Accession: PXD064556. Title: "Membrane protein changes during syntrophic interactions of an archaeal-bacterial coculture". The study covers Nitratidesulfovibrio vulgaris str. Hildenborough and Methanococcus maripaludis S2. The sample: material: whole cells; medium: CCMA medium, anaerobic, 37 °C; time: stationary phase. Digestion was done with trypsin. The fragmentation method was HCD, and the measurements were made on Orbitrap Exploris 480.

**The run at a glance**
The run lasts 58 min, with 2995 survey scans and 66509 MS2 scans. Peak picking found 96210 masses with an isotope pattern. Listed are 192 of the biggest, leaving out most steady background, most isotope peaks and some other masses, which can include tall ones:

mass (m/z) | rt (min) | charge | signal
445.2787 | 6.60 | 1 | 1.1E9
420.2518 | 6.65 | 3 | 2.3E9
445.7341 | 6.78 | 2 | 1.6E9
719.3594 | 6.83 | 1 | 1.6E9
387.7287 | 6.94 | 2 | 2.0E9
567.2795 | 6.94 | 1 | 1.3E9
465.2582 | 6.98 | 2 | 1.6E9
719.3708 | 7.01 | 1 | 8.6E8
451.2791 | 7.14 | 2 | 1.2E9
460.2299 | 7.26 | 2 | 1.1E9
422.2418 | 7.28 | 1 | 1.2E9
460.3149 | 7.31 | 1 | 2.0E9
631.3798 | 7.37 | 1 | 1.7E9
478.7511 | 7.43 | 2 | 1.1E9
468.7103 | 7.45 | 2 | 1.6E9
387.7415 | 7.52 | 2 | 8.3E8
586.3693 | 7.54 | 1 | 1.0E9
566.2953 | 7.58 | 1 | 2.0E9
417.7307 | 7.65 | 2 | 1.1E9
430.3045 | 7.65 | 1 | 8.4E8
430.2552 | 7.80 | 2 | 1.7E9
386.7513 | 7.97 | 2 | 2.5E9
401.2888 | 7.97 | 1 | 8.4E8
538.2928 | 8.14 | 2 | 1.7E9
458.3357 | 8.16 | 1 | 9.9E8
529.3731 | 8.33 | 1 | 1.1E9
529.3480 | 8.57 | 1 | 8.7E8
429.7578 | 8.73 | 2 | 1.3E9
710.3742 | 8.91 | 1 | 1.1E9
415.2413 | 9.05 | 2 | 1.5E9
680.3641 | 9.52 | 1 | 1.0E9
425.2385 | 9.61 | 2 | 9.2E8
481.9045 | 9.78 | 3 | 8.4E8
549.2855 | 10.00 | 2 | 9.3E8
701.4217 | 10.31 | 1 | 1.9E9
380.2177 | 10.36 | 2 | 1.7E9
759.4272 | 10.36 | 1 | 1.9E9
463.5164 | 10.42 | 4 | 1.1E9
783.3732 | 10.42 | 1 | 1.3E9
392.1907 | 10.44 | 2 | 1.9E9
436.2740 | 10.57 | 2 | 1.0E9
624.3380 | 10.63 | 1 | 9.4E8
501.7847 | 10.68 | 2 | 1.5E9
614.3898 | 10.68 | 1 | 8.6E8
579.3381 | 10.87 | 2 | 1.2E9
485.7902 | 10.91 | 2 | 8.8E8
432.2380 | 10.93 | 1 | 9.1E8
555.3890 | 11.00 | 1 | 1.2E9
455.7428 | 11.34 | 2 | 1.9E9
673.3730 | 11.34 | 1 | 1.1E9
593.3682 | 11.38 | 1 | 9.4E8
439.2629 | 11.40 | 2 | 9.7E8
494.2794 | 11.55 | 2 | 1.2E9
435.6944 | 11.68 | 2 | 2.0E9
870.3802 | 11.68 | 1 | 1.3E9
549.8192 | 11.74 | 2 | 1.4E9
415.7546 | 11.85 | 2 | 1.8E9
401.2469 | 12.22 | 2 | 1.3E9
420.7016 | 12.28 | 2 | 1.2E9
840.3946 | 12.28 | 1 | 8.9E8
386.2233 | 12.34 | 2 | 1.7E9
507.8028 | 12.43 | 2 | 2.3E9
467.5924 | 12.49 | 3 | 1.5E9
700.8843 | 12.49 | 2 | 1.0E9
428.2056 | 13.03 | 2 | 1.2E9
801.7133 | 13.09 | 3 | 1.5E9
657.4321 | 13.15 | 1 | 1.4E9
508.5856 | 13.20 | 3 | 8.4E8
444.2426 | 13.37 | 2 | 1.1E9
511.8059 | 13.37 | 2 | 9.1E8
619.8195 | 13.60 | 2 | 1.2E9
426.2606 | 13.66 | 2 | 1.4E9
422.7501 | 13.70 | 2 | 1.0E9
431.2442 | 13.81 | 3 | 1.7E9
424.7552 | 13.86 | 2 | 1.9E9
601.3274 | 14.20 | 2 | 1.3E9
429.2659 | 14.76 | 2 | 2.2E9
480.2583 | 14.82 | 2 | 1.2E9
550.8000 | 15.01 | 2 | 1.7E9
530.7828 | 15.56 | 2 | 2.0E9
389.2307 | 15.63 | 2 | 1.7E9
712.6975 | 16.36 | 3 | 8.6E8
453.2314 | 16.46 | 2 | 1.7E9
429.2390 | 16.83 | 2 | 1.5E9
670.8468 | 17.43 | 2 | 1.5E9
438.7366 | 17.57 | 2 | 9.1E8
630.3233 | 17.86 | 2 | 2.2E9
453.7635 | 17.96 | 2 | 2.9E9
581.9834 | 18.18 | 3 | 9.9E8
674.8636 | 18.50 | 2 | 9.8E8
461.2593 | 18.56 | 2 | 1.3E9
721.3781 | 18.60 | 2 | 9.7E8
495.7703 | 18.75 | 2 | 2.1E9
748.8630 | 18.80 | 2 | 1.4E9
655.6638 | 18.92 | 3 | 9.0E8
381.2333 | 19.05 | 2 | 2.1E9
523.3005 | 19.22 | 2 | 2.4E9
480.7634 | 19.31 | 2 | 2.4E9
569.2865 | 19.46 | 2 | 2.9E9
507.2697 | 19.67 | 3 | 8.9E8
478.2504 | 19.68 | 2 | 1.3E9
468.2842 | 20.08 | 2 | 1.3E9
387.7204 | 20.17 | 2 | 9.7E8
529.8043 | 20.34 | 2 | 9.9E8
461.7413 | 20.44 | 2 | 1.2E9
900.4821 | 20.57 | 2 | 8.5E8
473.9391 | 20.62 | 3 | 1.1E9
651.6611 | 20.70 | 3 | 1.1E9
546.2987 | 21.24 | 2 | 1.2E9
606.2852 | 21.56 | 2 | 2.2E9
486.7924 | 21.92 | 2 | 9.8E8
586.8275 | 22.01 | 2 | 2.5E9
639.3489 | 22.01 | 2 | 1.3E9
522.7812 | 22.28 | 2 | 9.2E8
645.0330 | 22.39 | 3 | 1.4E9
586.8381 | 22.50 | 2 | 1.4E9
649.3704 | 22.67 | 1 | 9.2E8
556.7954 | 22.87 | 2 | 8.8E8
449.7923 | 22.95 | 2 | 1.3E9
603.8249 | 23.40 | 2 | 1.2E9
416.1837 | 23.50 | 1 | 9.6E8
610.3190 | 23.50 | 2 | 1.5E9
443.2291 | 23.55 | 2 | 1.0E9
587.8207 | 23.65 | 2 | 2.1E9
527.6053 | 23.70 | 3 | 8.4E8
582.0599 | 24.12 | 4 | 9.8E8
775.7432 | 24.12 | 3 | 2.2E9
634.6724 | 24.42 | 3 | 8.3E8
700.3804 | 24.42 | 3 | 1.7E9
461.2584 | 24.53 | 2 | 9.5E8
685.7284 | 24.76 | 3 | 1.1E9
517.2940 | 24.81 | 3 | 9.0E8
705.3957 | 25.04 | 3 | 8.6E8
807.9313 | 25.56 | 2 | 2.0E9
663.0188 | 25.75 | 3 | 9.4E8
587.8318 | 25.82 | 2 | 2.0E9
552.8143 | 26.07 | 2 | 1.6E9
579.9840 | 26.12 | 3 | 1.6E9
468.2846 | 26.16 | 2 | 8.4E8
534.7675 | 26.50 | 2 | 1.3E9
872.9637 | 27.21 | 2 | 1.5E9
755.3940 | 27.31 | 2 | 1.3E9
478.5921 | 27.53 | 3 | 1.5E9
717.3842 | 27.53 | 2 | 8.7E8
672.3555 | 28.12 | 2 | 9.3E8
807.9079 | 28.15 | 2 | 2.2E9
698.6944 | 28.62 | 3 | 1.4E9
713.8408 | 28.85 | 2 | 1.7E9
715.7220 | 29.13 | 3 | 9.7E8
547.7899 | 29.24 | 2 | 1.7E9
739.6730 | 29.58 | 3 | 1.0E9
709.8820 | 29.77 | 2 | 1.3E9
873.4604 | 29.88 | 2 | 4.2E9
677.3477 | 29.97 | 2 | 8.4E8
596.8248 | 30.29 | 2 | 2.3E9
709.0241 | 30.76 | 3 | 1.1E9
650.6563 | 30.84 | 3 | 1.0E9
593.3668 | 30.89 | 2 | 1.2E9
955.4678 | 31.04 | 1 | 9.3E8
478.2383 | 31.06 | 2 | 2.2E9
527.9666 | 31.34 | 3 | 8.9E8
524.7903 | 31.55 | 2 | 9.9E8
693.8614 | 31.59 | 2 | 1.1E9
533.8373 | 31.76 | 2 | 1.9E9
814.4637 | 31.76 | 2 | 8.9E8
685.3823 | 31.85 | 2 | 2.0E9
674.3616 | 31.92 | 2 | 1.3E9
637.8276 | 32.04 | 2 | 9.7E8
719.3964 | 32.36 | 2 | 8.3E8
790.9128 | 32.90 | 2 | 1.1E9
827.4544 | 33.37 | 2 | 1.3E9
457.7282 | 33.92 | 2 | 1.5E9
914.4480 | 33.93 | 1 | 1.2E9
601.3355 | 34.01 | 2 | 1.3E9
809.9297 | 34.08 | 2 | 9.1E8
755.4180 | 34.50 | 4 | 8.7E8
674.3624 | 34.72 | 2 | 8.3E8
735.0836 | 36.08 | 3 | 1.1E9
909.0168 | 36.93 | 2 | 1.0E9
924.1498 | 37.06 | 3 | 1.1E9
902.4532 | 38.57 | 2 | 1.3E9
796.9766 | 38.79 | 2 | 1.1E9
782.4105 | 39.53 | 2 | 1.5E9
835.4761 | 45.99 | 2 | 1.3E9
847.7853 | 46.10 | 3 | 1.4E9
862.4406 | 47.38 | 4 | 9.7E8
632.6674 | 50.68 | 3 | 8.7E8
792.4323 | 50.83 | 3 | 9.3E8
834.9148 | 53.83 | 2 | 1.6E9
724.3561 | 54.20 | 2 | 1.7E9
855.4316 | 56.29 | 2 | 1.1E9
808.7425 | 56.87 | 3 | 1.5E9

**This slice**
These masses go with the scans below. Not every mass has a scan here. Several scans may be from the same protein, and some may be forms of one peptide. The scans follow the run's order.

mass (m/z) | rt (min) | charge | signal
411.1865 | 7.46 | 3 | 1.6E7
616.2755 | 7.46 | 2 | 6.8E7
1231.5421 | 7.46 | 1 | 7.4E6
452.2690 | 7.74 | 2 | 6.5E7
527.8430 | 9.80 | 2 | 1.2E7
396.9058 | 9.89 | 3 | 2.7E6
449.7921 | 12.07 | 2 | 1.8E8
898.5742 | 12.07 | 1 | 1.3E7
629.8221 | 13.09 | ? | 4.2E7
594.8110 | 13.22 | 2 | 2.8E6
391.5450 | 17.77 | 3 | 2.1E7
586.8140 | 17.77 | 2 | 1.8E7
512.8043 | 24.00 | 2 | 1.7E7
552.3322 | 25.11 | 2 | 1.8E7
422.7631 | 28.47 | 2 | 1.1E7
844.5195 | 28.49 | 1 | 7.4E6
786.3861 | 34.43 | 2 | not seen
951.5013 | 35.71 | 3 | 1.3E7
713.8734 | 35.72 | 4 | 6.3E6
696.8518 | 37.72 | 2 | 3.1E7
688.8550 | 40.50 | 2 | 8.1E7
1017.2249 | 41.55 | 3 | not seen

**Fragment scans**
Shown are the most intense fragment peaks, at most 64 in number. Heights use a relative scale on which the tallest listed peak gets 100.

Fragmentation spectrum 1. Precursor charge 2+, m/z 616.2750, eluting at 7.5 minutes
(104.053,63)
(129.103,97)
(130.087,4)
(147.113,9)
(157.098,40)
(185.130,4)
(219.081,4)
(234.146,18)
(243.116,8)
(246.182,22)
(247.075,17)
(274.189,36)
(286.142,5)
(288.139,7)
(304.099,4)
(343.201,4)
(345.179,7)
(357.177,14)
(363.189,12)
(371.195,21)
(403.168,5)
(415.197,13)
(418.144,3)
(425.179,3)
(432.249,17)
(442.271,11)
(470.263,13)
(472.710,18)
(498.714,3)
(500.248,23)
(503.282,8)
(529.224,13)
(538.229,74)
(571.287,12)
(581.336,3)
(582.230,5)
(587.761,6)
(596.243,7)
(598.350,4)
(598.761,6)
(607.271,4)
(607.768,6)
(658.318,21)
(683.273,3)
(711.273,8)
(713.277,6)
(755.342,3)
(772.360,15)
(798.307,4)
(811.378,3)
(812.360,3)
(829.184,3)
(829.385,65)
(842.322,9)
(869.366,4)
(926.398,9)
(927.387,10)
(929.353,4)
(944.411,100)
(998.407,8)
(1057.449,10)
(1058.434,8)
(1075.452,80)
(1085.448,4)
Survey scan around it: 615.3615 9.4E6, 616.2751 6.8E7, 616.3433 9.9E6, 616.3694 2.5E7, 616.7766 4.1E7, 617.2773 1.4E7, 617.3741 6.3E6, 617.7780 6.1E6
ID: GVMDGNSAHESK
Assignment confidence: 99%
Lower-ranked matches: none found
Protein: Small ribosomal subunit protein uS8 (rpsH, Q72CG6, Nitratidesulfovibrio vulgaris)
Labelled peaks:
147.113 y1
234.146 y2
363.189 y3
500.248 y4
571.287 y5
658.318 y6
772.360 y7
829.385 y8
415.197 y8++
944.411 y9
472.710 y9++
1075.452 y10
538.229 y10++
587.761 y11++
157.098 b2
288.139 b3
403.168 b4
869.366 b9
998.407 b10
130.087 y1-NH3
345.179 y3-H2O
755.342 y7-NH3
811.378 y8-H2O
812.360 y8-NH3
926.398 y9-H2O
927.387 y9-NH3
1057.449 y10-H2O
1058.434 y10-NH3
529.224 y10-H2O++
129.103 a2
607.271 precursor-H2O++
219.081 int. MD-CO
247.075 int. MD
304.099 int. MDG
418.144 int. MDGN
425.179 int. SAHE
104.053 imm(M)

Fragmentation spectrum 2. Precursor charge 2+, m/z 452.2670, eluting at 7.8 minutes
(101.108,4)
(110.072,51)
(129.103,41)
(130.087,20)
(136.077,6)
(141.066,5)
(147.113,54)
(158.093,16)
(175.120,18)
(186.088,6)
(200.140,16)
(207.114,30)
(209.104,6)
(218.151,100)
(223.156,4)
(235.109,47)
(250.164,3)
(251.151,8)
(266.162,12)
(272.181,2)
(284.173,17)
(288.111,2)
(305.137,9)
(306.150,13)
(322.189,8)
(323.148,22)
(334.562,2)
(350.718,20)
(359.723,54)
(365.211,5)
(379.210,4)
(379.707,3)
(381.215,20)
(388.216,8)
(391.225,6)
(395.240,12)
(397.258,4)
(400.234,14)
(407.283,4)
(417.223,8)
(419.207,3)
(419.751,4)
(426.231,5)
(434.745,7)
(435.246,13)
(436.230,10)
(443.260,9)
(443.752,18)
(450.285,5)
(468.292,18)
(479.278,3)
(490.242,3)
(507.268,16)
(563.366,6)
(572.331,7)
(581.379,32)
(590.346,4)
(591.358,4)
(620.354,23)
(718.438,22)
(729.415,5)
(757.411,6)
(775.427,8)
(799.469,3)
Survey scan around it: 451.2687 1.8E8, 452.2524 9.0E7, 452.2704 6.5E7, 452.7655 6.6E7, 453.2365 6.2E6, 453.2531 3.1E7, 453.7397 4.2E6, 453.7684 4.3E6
ID: NAHLALHK
Assignment confidence: 99%
Lower-ranked matches: none found
Protein: Small ribosomal subunit protein uS8 (rpsH, Q72CG6, Nitratidesulfovibrio vulgaris)
Labelled peaks:
147.113 y1
284.173 y2
397.258 y3
468.292 y4
581.379 y5
718.438 y6
359.723 y6++
395.240 y7++
186.088 b2
323.148 b3
436.230 b4
507.268 b5
620.354 b6
757.411 b7
379.210 b7++
129.103 y1-H2O
130.087 y1-NH3
266.162 y2-H2O
450.285 y4-H2O
305.137 b3-H2O
419.207 b4-NH3
490.242 b5-NH3
158.093 a2
479.278 a5
729.415 a7
443.260 precursor-H2O++
443.752 precursor-NH3++
209.104 int. AH
223.156 int. HL-CO
251.151 int. HL
322.189 int. AHL
101.108 imm(K)
110.072 imm(H)

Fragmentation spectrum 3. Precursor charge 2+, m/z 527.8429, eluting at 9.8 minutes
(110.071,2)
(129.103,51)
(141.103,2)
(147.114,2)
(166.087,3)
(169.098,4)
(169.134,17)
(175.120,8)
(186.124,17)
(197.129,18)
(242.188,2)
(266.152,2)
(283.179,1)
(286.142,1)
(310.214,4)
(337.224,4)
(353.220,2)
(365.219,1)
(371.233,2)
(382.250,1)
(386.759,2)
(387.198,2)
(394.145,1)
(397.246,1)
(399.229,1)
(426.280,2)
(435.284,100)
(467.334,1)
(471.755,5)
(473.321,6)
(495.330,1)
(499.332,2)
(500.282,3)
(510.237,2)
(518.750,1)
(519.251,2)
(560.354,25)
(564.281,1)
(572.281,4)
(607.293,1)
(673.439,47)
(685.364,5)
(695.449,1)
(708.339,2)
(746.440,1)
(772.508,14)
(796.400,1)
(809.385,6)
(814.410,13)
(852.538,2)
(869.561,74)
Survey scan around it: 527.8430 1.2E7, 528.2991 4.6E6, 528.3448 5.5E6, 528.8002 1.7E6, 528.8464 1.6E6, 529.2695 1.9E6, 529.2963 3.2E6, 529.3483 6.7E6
ID: GKPVISGLKR
Assignment confidence: 99%
Lower-ranked matches: none found
Protein: Small ribosomal subunit protein uS8 (rpsH, Q72CG6, Nitratidesulfovibrio vulgaris)
Labelled peaks:
175.120 y1
473.321 y4
560.354 y5
673.439 y6
337.224 y6++
772.508 y7
386.759 y7++
869.561 y8
435.284 y8++
499.332 y9++
186.124 b2
283.179 b3
382.250 b4
495.330 b5
852.538 y8-NH3
426.280 y8-H2O++
169.098 b2-NH3
266.152 b3-NH3
365.219 b4-NH3
467.334 a5
169.134 int. PV-CO
197.129 int. PV
310.214 int. PVI
397.246 int. PVIS
Looks chimeric with: LKELGQPDR, 2+, precursor 528.30. Ions: b2 242.188, b3 371.233, y3 387.198, y5 572.281, y6 685.364, y7 814.410

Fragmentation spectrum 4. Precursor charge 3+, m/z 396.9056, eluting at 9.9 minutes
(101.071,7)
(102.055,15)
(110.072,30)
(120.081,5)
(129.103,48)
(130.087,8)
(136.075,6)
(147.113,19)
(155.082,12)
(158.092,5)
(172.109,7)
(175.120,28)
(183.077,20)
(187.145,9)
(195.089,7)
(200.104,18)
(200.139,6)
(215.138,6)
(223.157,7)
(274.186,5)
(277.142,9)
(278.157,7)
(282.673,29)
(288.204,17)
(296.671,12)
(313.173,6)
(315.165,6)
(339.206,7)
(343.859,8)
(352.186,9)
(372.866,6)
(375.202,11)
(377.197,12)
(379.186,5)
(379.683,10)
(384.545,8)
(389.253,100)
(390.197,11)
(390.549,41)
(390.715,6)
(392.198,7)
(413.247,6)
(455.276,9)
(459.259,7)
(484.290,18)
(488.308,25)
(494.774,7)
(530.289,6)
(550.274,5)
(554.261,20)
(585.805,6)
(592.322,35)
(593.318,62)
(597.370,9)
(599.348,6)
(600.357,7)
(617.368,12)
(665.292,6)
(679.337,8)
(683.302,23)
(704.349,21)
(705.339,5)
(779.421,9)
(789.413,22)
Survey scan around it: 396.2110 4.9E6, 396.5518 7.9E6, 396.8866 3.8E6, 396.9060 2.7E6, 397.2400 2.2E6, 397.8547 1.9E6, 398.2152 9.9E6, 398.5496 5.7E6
ID: IRNAHLALH[Oxidation]K
Assignment confidence: 65%
Lower-ranked matches: another sequence or form - 35%
Protein: Small ribosomal subunit protein uS8 (rpsH, Q72CG6, Nitratidesulfovibrio vulgaris), if the peptide is right
Labelled peaks:
147.113 y1
413.247 y3
484.290 y4
597.370 y5
455.276 b4
592.322 b5
296.671 b5++
129.103 y1-H2O
130.087 y1-NH3
110.072 imm(H)

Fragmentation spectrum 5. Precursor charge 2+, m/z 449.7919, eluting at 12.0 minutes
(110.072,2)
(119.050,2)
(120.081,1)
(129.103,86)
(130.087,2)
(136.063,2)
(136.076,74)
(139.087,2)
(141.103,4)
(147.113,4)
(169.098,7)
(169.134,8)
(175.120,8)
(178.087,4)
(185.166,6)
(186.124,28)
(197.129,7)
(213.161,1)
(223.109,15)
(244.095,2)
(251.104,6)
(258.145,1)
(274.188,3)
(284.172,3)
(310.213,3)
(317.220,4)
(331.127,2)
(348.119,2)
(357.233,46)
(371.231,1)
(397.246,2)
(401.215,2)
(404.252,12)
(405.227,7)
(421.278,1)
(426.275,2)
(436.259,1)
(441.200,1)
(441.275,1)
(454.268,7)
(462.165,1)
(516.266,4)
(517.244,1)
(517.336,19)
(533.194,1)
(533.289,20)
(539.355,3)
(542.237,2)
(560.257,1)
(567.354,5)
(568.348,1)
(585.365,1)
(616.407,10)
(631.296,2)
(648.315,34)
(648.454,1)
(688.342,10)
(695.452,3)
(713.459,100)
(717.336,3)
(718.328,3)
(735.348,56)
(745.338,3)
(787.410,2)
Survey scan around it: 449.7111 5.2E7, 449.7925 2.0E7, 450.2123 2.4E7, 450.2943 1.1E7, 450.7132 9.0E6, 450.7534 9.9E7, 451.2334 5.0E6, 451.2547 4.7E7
Against scan 3, this peptide measures about 156.10 Da lighter. The peaks in common include that scan's b2. Shifted by that mass: that scan's y4 to 317.220 (y3 here), y5 to 404.252 (y4 here), y6 to 517.336 (y5 here), y7 to 616.407 (y6 here), y8 to 713.459 (y7 here).
ID: GKPVISGLK
Assignment confidence: 99%
Lower-ranked matches: none found
Protein: Small ribosomal subunit protein uS8 (rpsH, Q72CG6, Nitratidesulfovibrio vulgaris)
Labelled peaks:
147.113 y1
317.220 y3
404.252 y4
517.336 y5
616.407 y6
713.459 y7
357.233 y7++
421.278 y8++
186.124 b2
129.103 y1-H2O
130.087 y1-NH3
695.452 y7-H2O
169.098 b2-NH3
441.275 precursor-NH3++
258.145 int. ISG
310.213 int. PVI
371.231 int. ISGL
397.246 int. PVIS
454.268 int. PVISG
567.354 int. PVISGL
Looks chimeric with: YSDQMVR, 2+, precursor 449.71. Ions: y1 175.120, b2 251.104, y2 274.188, y3 405.227, y4 533.289, y5 648.315, y6 735.348

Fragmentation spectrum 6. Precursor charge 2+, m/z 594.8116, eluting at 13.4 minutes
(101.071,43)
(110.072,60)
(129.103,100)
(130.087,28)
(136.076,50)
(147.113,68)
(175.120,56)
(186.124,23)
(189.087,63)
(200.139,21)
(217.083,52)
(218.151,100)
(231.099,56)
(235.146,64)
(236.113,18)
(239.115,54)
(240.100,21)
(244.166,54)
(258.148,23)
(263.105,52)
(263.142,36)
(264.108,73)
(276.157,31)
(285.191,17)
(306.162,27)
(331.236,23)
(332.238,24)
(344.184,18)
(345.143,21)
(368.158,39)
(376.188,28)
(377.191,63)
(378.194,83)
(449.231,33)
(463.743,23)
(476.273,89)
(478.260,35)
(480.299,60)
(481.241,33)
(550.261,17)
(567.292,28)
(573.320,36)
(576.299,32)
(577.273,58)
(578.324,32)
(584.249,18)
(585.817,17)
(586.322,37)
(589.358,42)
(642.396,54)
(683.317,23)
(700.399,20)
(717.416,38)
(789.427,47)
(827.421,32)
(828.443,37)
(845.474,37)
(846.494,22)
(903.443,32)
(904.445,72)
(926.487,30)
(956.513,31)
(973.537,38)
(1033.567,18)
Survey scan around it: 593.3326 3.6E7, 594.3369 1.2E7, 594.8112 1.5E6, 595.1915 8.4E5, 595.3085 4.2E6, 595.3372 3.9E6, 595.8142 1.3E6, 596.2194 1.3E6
ID: VYVGM[Oxidation]HEIPK
Assignment confidence: 90%
Lower-ranked matches: none found
Protein: Small ribosomal subunit protein uS8 (rpsH, Q72CG6, Nitratidesulfovibrio vulgaris)
Labelled peaks:
147.113 y1
244.166 y2
827.421 y7
926.487 y8
463.743 y8++
263.142 b2
129.103 y1-H2O
130.087 y1-NH3
377.191 y6-NH3++
235.146 a2
585.817 precursor-H2O++
110.072 imm(H)
136.076 imm(Y)

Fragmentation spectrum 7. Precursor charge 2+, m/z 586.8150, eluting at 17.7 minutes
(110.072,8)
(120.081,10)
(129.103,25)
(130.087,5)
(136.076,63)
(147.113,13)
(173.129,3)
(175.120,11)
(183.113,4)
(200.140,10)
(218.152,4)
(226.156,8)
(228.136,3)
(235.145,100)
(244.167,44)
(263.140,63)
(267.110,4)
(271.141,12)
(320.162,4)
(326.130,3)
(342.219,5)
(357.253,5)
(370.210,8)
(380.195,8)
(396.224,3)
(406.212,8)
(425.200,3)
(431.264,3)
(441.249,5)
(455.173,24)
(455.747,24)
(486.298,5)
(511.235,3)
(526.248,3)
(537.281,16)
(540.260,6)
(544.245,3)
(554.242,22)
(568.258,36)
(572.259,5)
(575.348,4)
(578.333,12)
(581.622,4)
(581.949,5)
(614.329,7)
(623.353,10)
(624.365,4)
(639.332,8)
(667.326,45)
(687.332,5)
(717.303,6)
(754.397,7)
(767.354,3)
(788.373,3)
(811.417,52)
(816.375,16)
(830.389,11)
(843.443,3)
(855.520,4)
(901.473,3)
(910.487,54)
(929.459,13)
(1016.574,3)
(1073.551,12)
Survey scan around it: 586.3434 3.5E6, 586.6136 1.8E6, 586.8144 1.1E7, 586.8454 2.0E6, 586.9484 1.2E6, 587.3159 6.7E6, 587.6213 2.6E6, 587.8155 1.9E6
Compared with scan 6, the neutral mass is about 15.99 Da lighter. Shared peaks include scan 6's b2, y1 and y2. Shifted by that mass, divided by the ion's charge: that scan's y7 to 811.417, y8 to 910.487, y8++ to 455.747.
ID: VYVGMHEIPK
Assignment confidence: 99%
Lower-ranked matches: none found
Protein: Small ribosomal subunit protein uS8 (rpsH, Q72CG6, Nitratidesulfovibrio vulgaris)
Labelled peaks:
147.113 y1
244.167 y2
357.253 y3
486.298 y4
623.353 y5
754.397 y6
811.417 y7
406.212 y7++
910.487 y8
455.747 y8++
1073.551 y9
537.281 y9++
263.140 b2
687.332 b6
816.375 b7
929.459 b8
129.103 y1-H2O
130.087 y1-NH3
226.156 y2-H2O
235.145 a2
267.110 int. HE
320.162 int. YVG
326.130 int. GMH
380.195 int. HEI
425.200 int. VGMH
455.173 int. GMHE
511.235 int. MHEI
110.072 imm(H)
136.076 imm(Y)

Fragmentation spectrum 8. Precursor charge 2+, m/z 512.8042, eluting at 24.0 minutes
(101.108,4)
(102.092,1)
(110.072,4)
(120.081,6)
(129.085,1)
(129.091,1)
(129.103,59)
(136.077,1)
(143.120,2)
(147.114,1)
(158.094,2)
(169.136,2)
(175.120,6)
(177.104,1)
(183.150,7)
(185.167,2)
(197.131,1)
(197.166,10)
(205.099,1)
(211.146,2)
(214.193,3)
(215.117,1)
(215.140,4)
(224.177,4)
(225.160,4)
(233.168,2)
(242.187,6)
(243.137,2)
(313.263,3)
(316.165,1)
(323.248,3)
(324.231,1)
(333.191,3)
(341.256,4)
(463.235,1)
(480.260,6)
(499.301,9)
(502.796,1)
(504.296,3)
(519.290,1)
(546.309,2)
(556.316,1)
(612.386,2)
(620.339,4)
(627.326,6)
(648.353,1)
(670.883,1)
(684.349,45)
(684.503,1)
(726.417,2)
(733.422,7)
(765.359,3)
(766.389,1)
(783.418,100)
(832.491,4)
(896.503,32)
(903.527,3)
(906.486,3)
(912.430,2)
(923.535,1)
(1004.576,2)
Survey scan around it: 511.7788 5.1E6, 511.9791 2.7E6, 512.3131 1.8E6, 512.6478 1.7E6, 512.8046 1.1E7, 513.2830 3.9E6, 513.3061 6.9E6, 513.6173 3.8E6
ID: KIVGFFTGR
Assignment confidence: 99%
Lower-ranked matches: none found
Protein: ATP synthase subunit b (atpF, Q72E00, Nitratidesulfovibrio vulgaris)
Labelled peaks:
175.120 y1
333.191 y3
480.260 y4
627.326 y5
684.349 y6
783.418 y7
896.503 y8
242.187 b2
341.256 b3
158.094 y1-NH3
215.117 y2-NH3
316.165 y3-NH3
463.235 y4-NH3
766.389 y7-NH3
224.177 b2-H2O
225.160 b2-NH3
323.248 b3-H2O
324.231 b3-NH3
101.108 a1
214.193 a2
313.263 a3
177.104 int. GF-CO
205.099 int. GF
120.081 imm(F)
Looks chimeric with: LEGFSTAVITTKDR, 3+, precursor 513.28. Ions: b2 243.137, y4 519.290, y5 620.339, y6 733.422, y7 832.491, y8 903.527, y9 1004.576

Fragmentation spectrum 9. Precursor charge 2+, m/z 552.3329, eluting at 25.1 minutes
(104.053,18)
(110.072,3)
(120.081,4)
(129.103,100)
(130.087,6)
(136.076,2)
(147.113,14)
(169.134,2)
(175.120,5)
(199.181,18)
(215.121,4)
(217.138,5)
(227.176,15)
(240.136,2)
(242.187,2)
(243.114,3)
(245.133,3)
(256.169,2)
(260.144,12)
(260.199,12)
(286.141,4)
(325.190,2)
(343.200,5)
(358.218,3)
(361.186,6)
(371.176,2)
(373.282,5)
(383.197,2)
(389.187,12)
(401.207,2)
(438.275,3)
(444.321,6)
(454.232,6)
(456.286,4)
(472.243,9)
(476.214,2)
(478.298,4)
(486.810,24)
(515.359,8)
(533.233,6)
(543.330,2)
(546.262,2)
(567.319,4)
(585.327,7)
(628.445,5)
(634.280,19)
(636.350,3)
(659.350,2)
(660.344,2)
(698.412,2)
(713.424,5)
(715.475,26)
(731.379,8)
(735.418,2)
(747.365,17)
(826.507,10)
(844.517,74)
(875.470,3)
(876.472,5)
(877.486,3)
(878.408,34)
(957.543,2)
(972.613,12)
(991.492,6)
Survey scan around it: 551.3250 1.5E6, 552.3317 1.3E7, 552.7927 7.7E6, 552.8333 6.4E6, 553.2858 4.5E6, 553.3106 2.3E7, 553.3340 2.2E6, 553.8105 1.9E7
ID: MKESLAAILK
Assignment confidence: 99%
Lower-ranked matches: none found
Protein: Small ribosomal subunit protein uS8 (rpsH, Q72CG6, Nitratidesulfovibrio vulgaris)
Labelled peaks:
147.113 y1
260.199 y2
373.282 y3
444.321 y4
515.359 y5
628.445 y6
715.475 y7
844.517 y8
972.613 y9
486.810 y9++
260.144 b2
389.187 b3
660.344 b6
731.379 b7
957.543 b9
129.103 y1-H2O
130.087 y1-NH3
242.187 y2-H2O
826.507 y8-H2O
478.298 y9-NH3++
243.114 b2-NH3
371.176 b3-H2O
543.330 precursor-H2O++
199.181 int. IL-CO
227.176 int. IL
256.169 int. LAA
343.200 int. SLAA
401.207 int. ESLA
104.053 imm(M)

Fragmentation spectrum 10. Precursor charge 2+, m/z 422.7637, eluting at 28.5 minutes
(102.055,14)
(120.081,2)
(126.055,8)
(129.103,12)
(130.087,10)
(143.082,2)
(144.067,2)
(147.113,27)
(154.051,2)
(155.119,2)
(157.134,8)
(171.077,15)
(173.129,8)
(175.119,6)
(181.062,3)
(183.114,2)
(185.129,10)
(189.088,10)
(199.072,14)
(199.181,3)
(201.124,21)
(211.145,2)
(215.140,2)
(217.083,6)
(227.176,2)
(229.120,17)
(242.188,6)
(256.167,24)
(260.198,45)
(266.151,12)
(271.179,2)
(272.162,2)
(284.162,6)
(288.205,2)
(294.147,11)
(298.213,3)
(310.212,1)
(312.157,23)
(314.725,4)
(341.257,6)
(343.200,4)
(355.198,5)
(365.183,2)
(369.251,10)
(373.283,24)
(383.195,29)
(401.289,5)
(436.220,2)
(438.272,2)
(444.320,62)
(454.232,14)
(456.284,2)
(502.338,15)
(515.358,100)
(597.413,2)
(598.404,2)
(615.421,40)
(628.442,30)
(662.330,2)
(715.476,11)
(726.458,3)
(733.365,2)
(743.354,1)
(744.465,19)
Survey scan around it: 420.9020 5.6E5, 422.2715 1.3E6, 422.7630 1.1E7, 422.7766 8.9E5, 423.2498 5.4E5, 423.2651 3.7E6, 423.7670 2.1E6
Compared with scan 9, this peptide measures about 259.14 Da lighter. The peaks in common include scan 9's y1, y2, y3, y4, y5, y6 and y7.
ID: ESLAAILK
Assignment confidence: 99%
Lower-ranked matches: none found
Protein: Small ribosomal subunit protein uS8 (rpsH, Q72CG6, Nitratidesulfovibrio vulgaris)
Labelled peaks:
147.113 y1
260.198 y2
373.283 y3
444.320 y4
515.358 y5
628.442 y6
314.725 y6++
715.476 y7
217.083 b2
129.103 y1-H2O
130.087 y1-NH3
242.188 y2-H2O
199.072 b2-H2O
312.157 b3-H2O
383.195 b4-H2O
454.232 b5-H2O
102.055 a1
189.088 a2
143.082 int. AA
157.134 int. LA-CO
173.129 int. SL-CO
183.114 int. SL-H2O
185.129 int. LA
199.181 int. IL-CO
201.124 int. SL
227.176 int. IL
256.167 int. LAA
272.162 int. SLA
298.213 int. AIL
343.200 int. SLAA
369.251 int. LAAI

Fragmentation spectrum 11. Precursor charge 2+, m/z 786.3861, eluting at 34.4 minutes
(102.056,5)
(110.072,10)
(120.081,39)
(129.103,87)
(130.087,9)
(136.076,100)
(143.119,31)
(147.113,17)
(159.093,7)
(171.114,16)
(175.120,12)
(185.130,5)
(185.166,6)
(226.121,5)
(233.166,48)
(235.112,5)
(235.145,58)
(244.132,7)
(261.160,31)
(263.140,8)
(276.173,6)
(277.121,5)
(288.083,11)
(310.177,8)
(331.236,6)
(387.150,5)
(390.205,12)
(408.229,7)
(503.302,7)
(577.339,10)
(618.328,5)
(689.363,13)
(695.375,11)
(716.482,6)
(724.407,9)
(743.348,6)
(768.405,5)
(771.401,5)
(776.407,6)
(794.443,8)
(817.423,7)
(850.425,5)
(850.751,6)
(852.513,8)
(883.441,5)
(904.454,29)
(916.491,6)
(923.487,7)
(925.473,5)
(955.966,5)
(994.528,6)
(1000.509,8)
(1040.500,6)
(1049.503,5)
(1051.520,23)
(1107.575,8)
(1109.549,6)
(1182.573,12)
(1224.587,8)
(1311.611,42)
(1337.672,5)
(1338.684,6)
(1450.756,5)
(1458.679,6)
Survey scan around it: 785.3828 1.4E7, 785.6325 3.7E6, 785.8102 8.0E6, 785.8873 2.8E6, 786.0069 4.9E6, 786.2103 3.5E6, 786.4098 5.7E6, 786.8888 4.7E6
ID: IFSDDAEVSSLFKN
Assignment confidence: 99%
Lower-ranked matches: none found
Protein: N5-carboxyaminoimidazole ribonucleotide mutase (purE, Q6M0I8, Methanococcus maripaludis)
Labelled peaks:
408.229 y3
695.375 y6
794.443 y7
923.487 y8
994.528 y9
1109.549 y10
1224.587 y11
1458.679 y13
261.160 b2
1311.611 b12
244.132 y2-NH3
503.302 y4-H2O
233.166 a2
102.056 imm(E)
120.081 imm(F)
Looks chimeric with: LFEMFSQADASVAR, 2+, precursor 786.38. Ions: y1 175.120, b3 390.205, y7 689.363, y8 817.423, y9 904.454, y10 1051.520

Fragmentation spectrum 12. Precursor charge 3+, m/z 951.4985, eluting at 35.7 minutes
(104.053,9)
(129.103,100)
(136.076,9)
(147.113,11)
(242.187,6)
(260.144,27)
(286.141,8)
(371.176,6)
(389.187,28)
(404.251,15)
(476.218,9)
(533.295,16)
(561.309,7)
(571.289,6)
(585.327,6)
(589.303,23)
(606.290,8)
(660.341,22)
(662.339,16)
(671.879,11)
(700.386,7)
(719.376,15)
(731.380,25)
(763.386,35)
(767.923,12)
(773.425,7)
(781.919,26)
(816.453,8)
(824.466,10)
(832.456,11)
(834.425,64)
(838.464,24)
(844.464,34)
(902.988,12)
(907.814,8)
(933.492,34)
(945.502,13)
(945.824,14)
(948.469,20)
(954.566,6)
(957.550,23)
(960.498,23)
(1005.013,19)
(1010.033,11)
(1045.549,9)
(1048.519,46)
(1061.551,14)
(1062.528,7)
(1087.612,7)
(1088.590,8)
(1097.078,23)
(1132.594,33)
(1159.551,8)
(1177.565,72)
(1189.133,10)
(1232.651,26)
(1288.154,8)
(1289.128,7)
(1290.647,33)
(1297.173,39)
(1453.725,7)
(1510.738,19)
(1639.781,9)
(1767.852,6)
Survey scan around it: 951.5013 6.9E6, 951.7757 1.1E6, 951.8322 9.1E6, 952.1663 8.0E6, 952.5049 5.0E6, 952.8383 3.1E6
Against scan 9, the neutral mass is about 1748.82 Da heavier. Shared peaks include that scan's b2, b3, b6, b7, b9 and y1.
ID: MKESLAAILKQEGYIEDVATEEGSIK
Assignment confidence: 99%
Lower-ranked matches: none found
Protein: Small ribosomal subunit protein uS8 (rpsH, Q72CG6, Nitratidesulfovibrio vulgaris)
Labelled peaks:
147.113 y1
404.251 y4
533.295 y5
662.339 y6
763.386 y7
834.425 y8
933.492 y9
1048.519 y10
1177.565 y11
1290.647 y12
1453.725 y13
1510.738 y14
1639.781 y15
1767.852 y16
948.469 y17++
1005.013 y18++
1061.551 y19++
1097.078 y20++
1132.594 y21++
1189.133 y22++
1232.651 y23++
1297.173 y24++
907.814 y25+++
260.144 b2
389.187 b3
476.218 b4
589.303 b5
660.341 b6
731.380 b7
844.464 b8
957.550 b9
671.879 b12++
700.386 b13++
781.919 b14++
838.464 b15++
902.988 b16++
960.498 b17++
1010.033 b18++
1045.549 b19++
129.103 y1-H2O
242.187 y2-H2O
1159.551 y11-H2O
371.176 b3-H2O
571.289 b5-H2O
561.309 a5
945.502 precursor-H2O+++
945.824 precursor-NH3+++
286.141 int. DVA
104.053 imm(M)
136.076 imm(Y)

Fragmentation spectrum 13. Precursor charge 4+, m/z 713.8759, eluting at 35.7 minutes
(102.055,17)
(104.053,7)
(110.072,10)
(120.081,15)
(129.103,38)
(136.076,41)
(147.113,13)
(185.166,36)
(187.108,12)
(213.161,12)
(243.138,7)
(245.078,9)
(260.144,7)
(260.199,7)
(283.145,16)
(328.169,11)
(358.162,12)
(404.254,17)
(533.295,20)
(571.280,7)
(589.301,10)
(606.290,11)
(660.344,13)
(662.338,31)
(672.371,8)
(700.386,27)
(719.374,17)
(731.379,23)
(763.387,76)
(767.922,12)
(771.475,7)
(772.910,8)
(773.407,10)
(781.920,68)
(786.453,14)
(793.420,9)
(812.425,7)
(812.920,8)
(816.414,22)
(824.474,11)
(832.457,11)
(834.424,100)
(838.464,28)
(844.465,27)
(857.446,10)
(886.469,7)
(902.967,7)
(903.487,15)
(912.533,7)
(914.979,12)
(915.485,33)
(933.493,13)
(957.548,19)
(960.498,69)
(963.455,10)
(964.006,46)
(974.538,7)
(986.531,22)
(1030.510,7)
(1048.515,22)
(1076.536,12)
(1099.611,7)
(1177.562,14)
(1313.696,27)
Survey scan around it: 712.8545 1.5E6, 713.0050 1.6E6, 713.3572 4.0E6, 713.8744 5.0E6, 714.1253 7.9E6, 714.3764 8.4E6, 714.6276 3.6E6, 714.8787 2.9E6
The same neutral mass as scan 12, in a different charge state and at about the same time. Recurring here: that scan's y4, y5, y6, y7, y8, y9, y10 and y11.
ID: MKESLAAILKQEGYIEDVATEEGSIK
Assignment confidence: 99%
Lower-ranked matches: none found
Protein: Small ribosomal subunit protein uS8 (rpsH, Q72CG6, Nitratidesulfovibrio vulgaris)
Labelled peaks:
147.113 y1
260.199 y2
404.254 y4
533.295 y5
662.338 y6
763.387 y7
834.424 y8
933.493 y9
1048.515 y10
1177.562 y11
260.144 b2
589.301 b5
660.344 b6
731.379 b7
844.465 b8
957.548 b9
700.386 b13++
781.920 b14++
838.464 b15++
960.498 b17++
129.103 y1-H2O
816.414 y8-H2O
915.485 y9-H2O
1030.510 y10-H2O
772.910 b14-H2O++
773.407 b14-NH3++
245.078 int. ED
358.162 int. IED
102.055 imm(E)
104.053 imm(M)
136.076 imm(Y)

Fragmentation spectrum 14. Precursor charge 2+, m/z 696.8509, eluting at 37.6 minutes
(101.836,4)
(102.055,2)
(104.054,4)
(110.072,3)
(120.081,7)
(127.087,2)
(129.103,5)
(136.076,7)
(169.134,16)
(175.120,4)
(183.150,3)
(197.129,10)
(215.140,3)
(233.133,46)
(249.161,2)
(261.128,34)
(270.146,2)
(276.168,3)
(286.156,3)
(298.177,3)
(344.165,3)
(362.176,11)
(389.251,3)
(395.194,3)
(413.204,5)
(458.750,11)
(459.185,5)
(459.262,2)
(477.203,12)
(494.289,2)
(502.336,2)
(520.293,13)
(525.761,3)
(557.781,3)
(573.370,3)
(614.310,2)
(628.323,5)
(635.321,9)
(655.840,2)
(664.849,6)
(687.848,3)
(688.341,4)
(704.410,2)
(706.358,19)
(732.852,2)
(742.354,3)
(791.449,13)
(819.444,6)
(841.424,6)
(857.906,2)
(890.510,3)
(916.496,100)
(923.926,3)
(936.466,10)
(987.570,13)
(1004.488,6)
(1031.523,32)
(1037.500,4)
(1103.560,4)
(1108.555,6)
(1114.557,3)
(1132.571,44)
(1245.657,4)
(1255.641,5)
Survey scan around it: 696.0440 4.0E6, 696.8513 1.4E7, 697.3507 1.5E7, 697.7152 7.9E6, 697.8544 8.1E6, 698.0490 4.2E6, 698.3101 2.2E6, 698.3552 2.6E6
ID: M[Oxidation]LTDPIADMLTR
Assignment confidence: 99%
Lower-ranked matches: none found
Protein: Small ribosomal subunit protein uS8 (rpsH, Q72CG6, Nitratidesulfovibrio vulgaris)
Labelled peaks:
175.120 y1
276.168 y2
389.251 y3
520.293 y4
635.321 y5
706.358 y6
819.444 y7
916.496 y8
458.750 y8++
1031.523 y9
1132.571 y10
1245.657 y11
261.128 b2
362.176 b3
477.203 b4
1114.557 y10-H2O
557.781 y10-H2O++
197.129 b2-CH4SO
298.177 b3-CH4SO
344.165 b3-H2O
413.204 b4-CH4SO
233.133 a2
664.849 precursor-CH4SO++
687.848 precursor-H2O++
688.341 precursor-NH3++
215.140 int. LT
104.054 imm(M)

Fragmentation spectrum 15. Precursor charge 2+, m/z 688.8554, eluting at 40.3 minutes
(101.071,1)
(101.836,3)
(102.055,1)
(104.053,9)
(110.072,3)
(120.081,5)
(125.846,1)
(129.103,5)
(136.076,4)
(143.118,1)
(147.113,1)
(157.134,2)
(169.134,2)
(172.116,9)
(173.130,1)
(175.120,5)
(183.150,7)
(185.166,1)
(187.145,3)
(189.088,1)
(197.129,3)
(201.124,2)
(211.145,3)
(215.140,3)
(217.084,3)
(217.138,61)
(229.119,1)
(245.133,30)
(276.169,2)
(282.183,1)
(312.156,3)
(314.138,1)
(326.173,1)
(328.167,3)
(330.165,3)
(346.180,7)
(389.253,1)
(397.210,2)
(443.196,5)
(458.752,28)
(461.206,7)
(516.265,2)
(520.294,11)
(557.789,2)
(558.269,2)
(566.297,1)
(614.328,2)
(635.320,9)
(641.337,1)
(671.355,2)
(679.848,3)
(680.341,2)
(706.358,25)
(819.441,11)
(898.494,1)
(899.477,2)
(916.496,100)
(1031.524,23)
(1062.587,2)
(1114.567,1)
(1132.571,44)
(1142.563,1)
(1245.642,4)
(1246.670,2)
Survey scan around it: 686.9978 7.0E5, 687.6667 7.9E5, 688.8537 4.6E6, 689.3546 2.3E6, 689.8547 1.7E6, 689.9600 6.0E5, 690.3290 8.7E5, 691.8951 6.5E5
Compared with scan 14, the neutral mass is about 15.99 Da lighter. Recurring here: scan 14's y4, y5, y6, y7, y8, y8++, y9 and y10. Moved by the same mass: scan 14's b2 to 245.133, b3 to 346.180, b4 to 461.206.
ID: MLTDPIADMLTR
Assignment confidence: 99%
Lower-ranked matches: none found
Protein: Small ribosomal subunit protein uS8 (rpsH, Q72CG6, Nitratidesulfovibrio vulgaris)
Labelled peaks:
175.120 y1
276.169 y2
389.253 y3
520.294 y4
635.320 y5
706.358 y6
819.441 y7
916.496 y8
458.752 y8++
1031.524 y9
516.265 y9++
1132.571 y10
245.133 b2
346.180 b3
461.206 b4
898.494 y8-H2O
899.477 y8-NH3
1114.567 y10-H2O
557.789 y10-H2O++
614.328 y11-H2O++
328.167 b3-H2O
443.196 b4-H2O
217.138 a2
679.848 precursor-H2O++
680.341 precursor-NH3++
183.150 int. PI-CO
187.145 int. LT-CO
189.088 int. TD-CO
197.129 int. LT-H2O
211.145 int. PI
215.140 int. LT
217.084 int. TD
282.183 int. PIA
312.156 int. LTD-H2O
314.138 int. TDP
326.173 int. DPI
330.165 int. LTD
397.210 int. DPIA
641.337 int. PIADML
104.053 imm(M)

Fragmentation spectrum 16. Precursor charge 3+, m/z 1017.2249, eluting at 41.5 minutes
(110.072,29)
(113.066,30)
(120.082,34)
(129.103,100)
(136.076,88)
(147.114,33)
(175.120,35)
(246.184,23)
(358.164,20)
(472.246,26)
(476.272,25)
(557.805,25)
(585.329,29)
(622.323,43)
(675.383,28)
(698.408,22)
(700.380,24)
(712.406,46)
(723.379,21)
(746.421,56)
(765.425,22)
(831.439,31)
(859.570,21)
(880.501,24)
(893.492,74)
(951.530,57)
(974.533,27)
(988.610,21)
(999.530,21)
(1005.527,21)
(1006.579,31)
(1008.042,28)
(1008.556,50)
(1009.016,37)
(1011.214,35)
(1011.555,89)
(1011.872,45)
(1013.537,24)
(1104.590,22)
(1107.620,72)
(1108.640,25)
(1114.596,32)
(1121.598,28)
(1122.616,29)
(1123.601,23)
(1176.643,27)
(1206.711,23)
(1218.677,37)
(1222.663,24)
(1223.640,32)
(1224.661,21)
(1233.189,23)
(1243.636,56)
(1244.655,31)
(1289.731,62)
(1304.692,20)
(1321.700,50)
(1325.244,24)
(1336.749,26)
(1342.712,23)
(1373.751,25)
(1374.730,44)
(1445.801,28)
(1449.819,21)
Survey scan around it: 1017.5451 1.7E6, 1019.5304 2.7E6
ID: ESLAAILKQEGYIEDVATEEGSIKLTLK at M+1
Assignment confidence: 85%
Lower-ranked matches: ESLAAILKQ[Deamidated]EGYIEDVATEEGSIKLTLK - 5%
The 1 Da shift has two readings: isotope or deamidation.
Protein: Small ribosomal subunit protein uS8 (rpsH, Q72CG6, Nitratidesulfovibrio vulgaris)
Labelled peaks for the leading candidate:
147.114 y1
859.570 y8
988.610 y9
1218.677 y11
1289.731 y12
472.246 b5
585.329 b6
698.408 b7
129.103 y1-H2O
974.533 y18-H2O++
1223.640 y22-H2O++
1122.616 b11-H2O
1123.601 b11-NH3
700.380 b13-NH3++
1011.214 precursor-NH3+++
358.164 int. IED
136.076 imm(Y)
1011.555 precursor-NH3+++ iso1

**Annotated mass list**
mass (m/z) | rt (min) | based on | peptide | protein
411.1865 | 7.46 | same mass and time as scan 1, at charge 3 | GVMDGNSAHESK | rpsH
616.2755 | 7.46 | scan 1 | GVMDGNSAHESK | rpsH
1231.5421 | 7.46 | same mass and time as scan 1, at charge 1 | GVMDGNSAHESK | rpsH
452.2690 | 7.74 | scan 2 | NAHLALHK | rpsH
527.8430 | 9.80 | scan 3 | GKPVISGLKR | rpsH
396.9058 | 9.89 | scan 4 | IRNAHLALH[Oxidation]K (uncertain) | rpsH, if the peptide is right
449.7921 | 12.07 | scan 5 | GKPVISGLK | rpsH
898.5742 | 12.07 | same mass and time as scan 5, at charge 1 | GKPVISGLK | rpsH
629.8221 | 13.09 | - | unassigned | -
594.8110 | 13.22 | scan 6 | VYVGM[Oxidation]HEIPK | rpsH
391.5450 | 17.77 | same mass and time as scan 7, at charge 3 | VYVGMHEIPK | rpsH
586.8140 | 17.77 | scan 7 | VYVGMHEIPK | rpsH
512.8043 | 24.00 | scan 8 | KIVGFFTGR | atpF
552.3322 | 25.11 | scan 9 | MKESLAAILK | rpsH
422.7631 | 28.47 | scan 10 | ESLAAILK | rpsH
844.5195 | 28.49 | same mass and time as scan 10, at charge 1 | ESLAAILK | rpsH
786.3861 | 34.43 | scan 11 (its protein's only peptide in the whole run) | IFSDDAEVSSLFKN | purE (rests on one peptide)
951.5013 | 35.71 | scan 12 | MKESLAAILKQEGYIEDVATEEGSIK | rpsH
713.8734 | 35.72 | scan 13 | MKESLAAILKQEGYIEDVATEEGSIK | rpsH
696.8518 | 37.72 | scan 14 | M[Oxidation]LTDPIADMLTR | rpsH
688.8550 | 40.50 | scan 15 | MLTDPIADMLTR | rpsH
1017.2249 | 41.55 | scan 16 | ESLAAILKQEGYIEDVATEEGSIKLTLK at M+1 | rpsH

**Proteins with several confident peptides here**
- Scans 1, 2, 3, 5, 6, 7, 9, 10, 12, 13, 14, 15 and 16: 10 peptides of Small ribosomal subunit protein uS8 (rpsH, Q72CG6, Nitratidesulfovibrio vulgaris). These scans cover residues 1-12, 15-22, 31-60, 64-73, 81-90 and 105-116 of its 126 residues. Scan 4 may belong here too.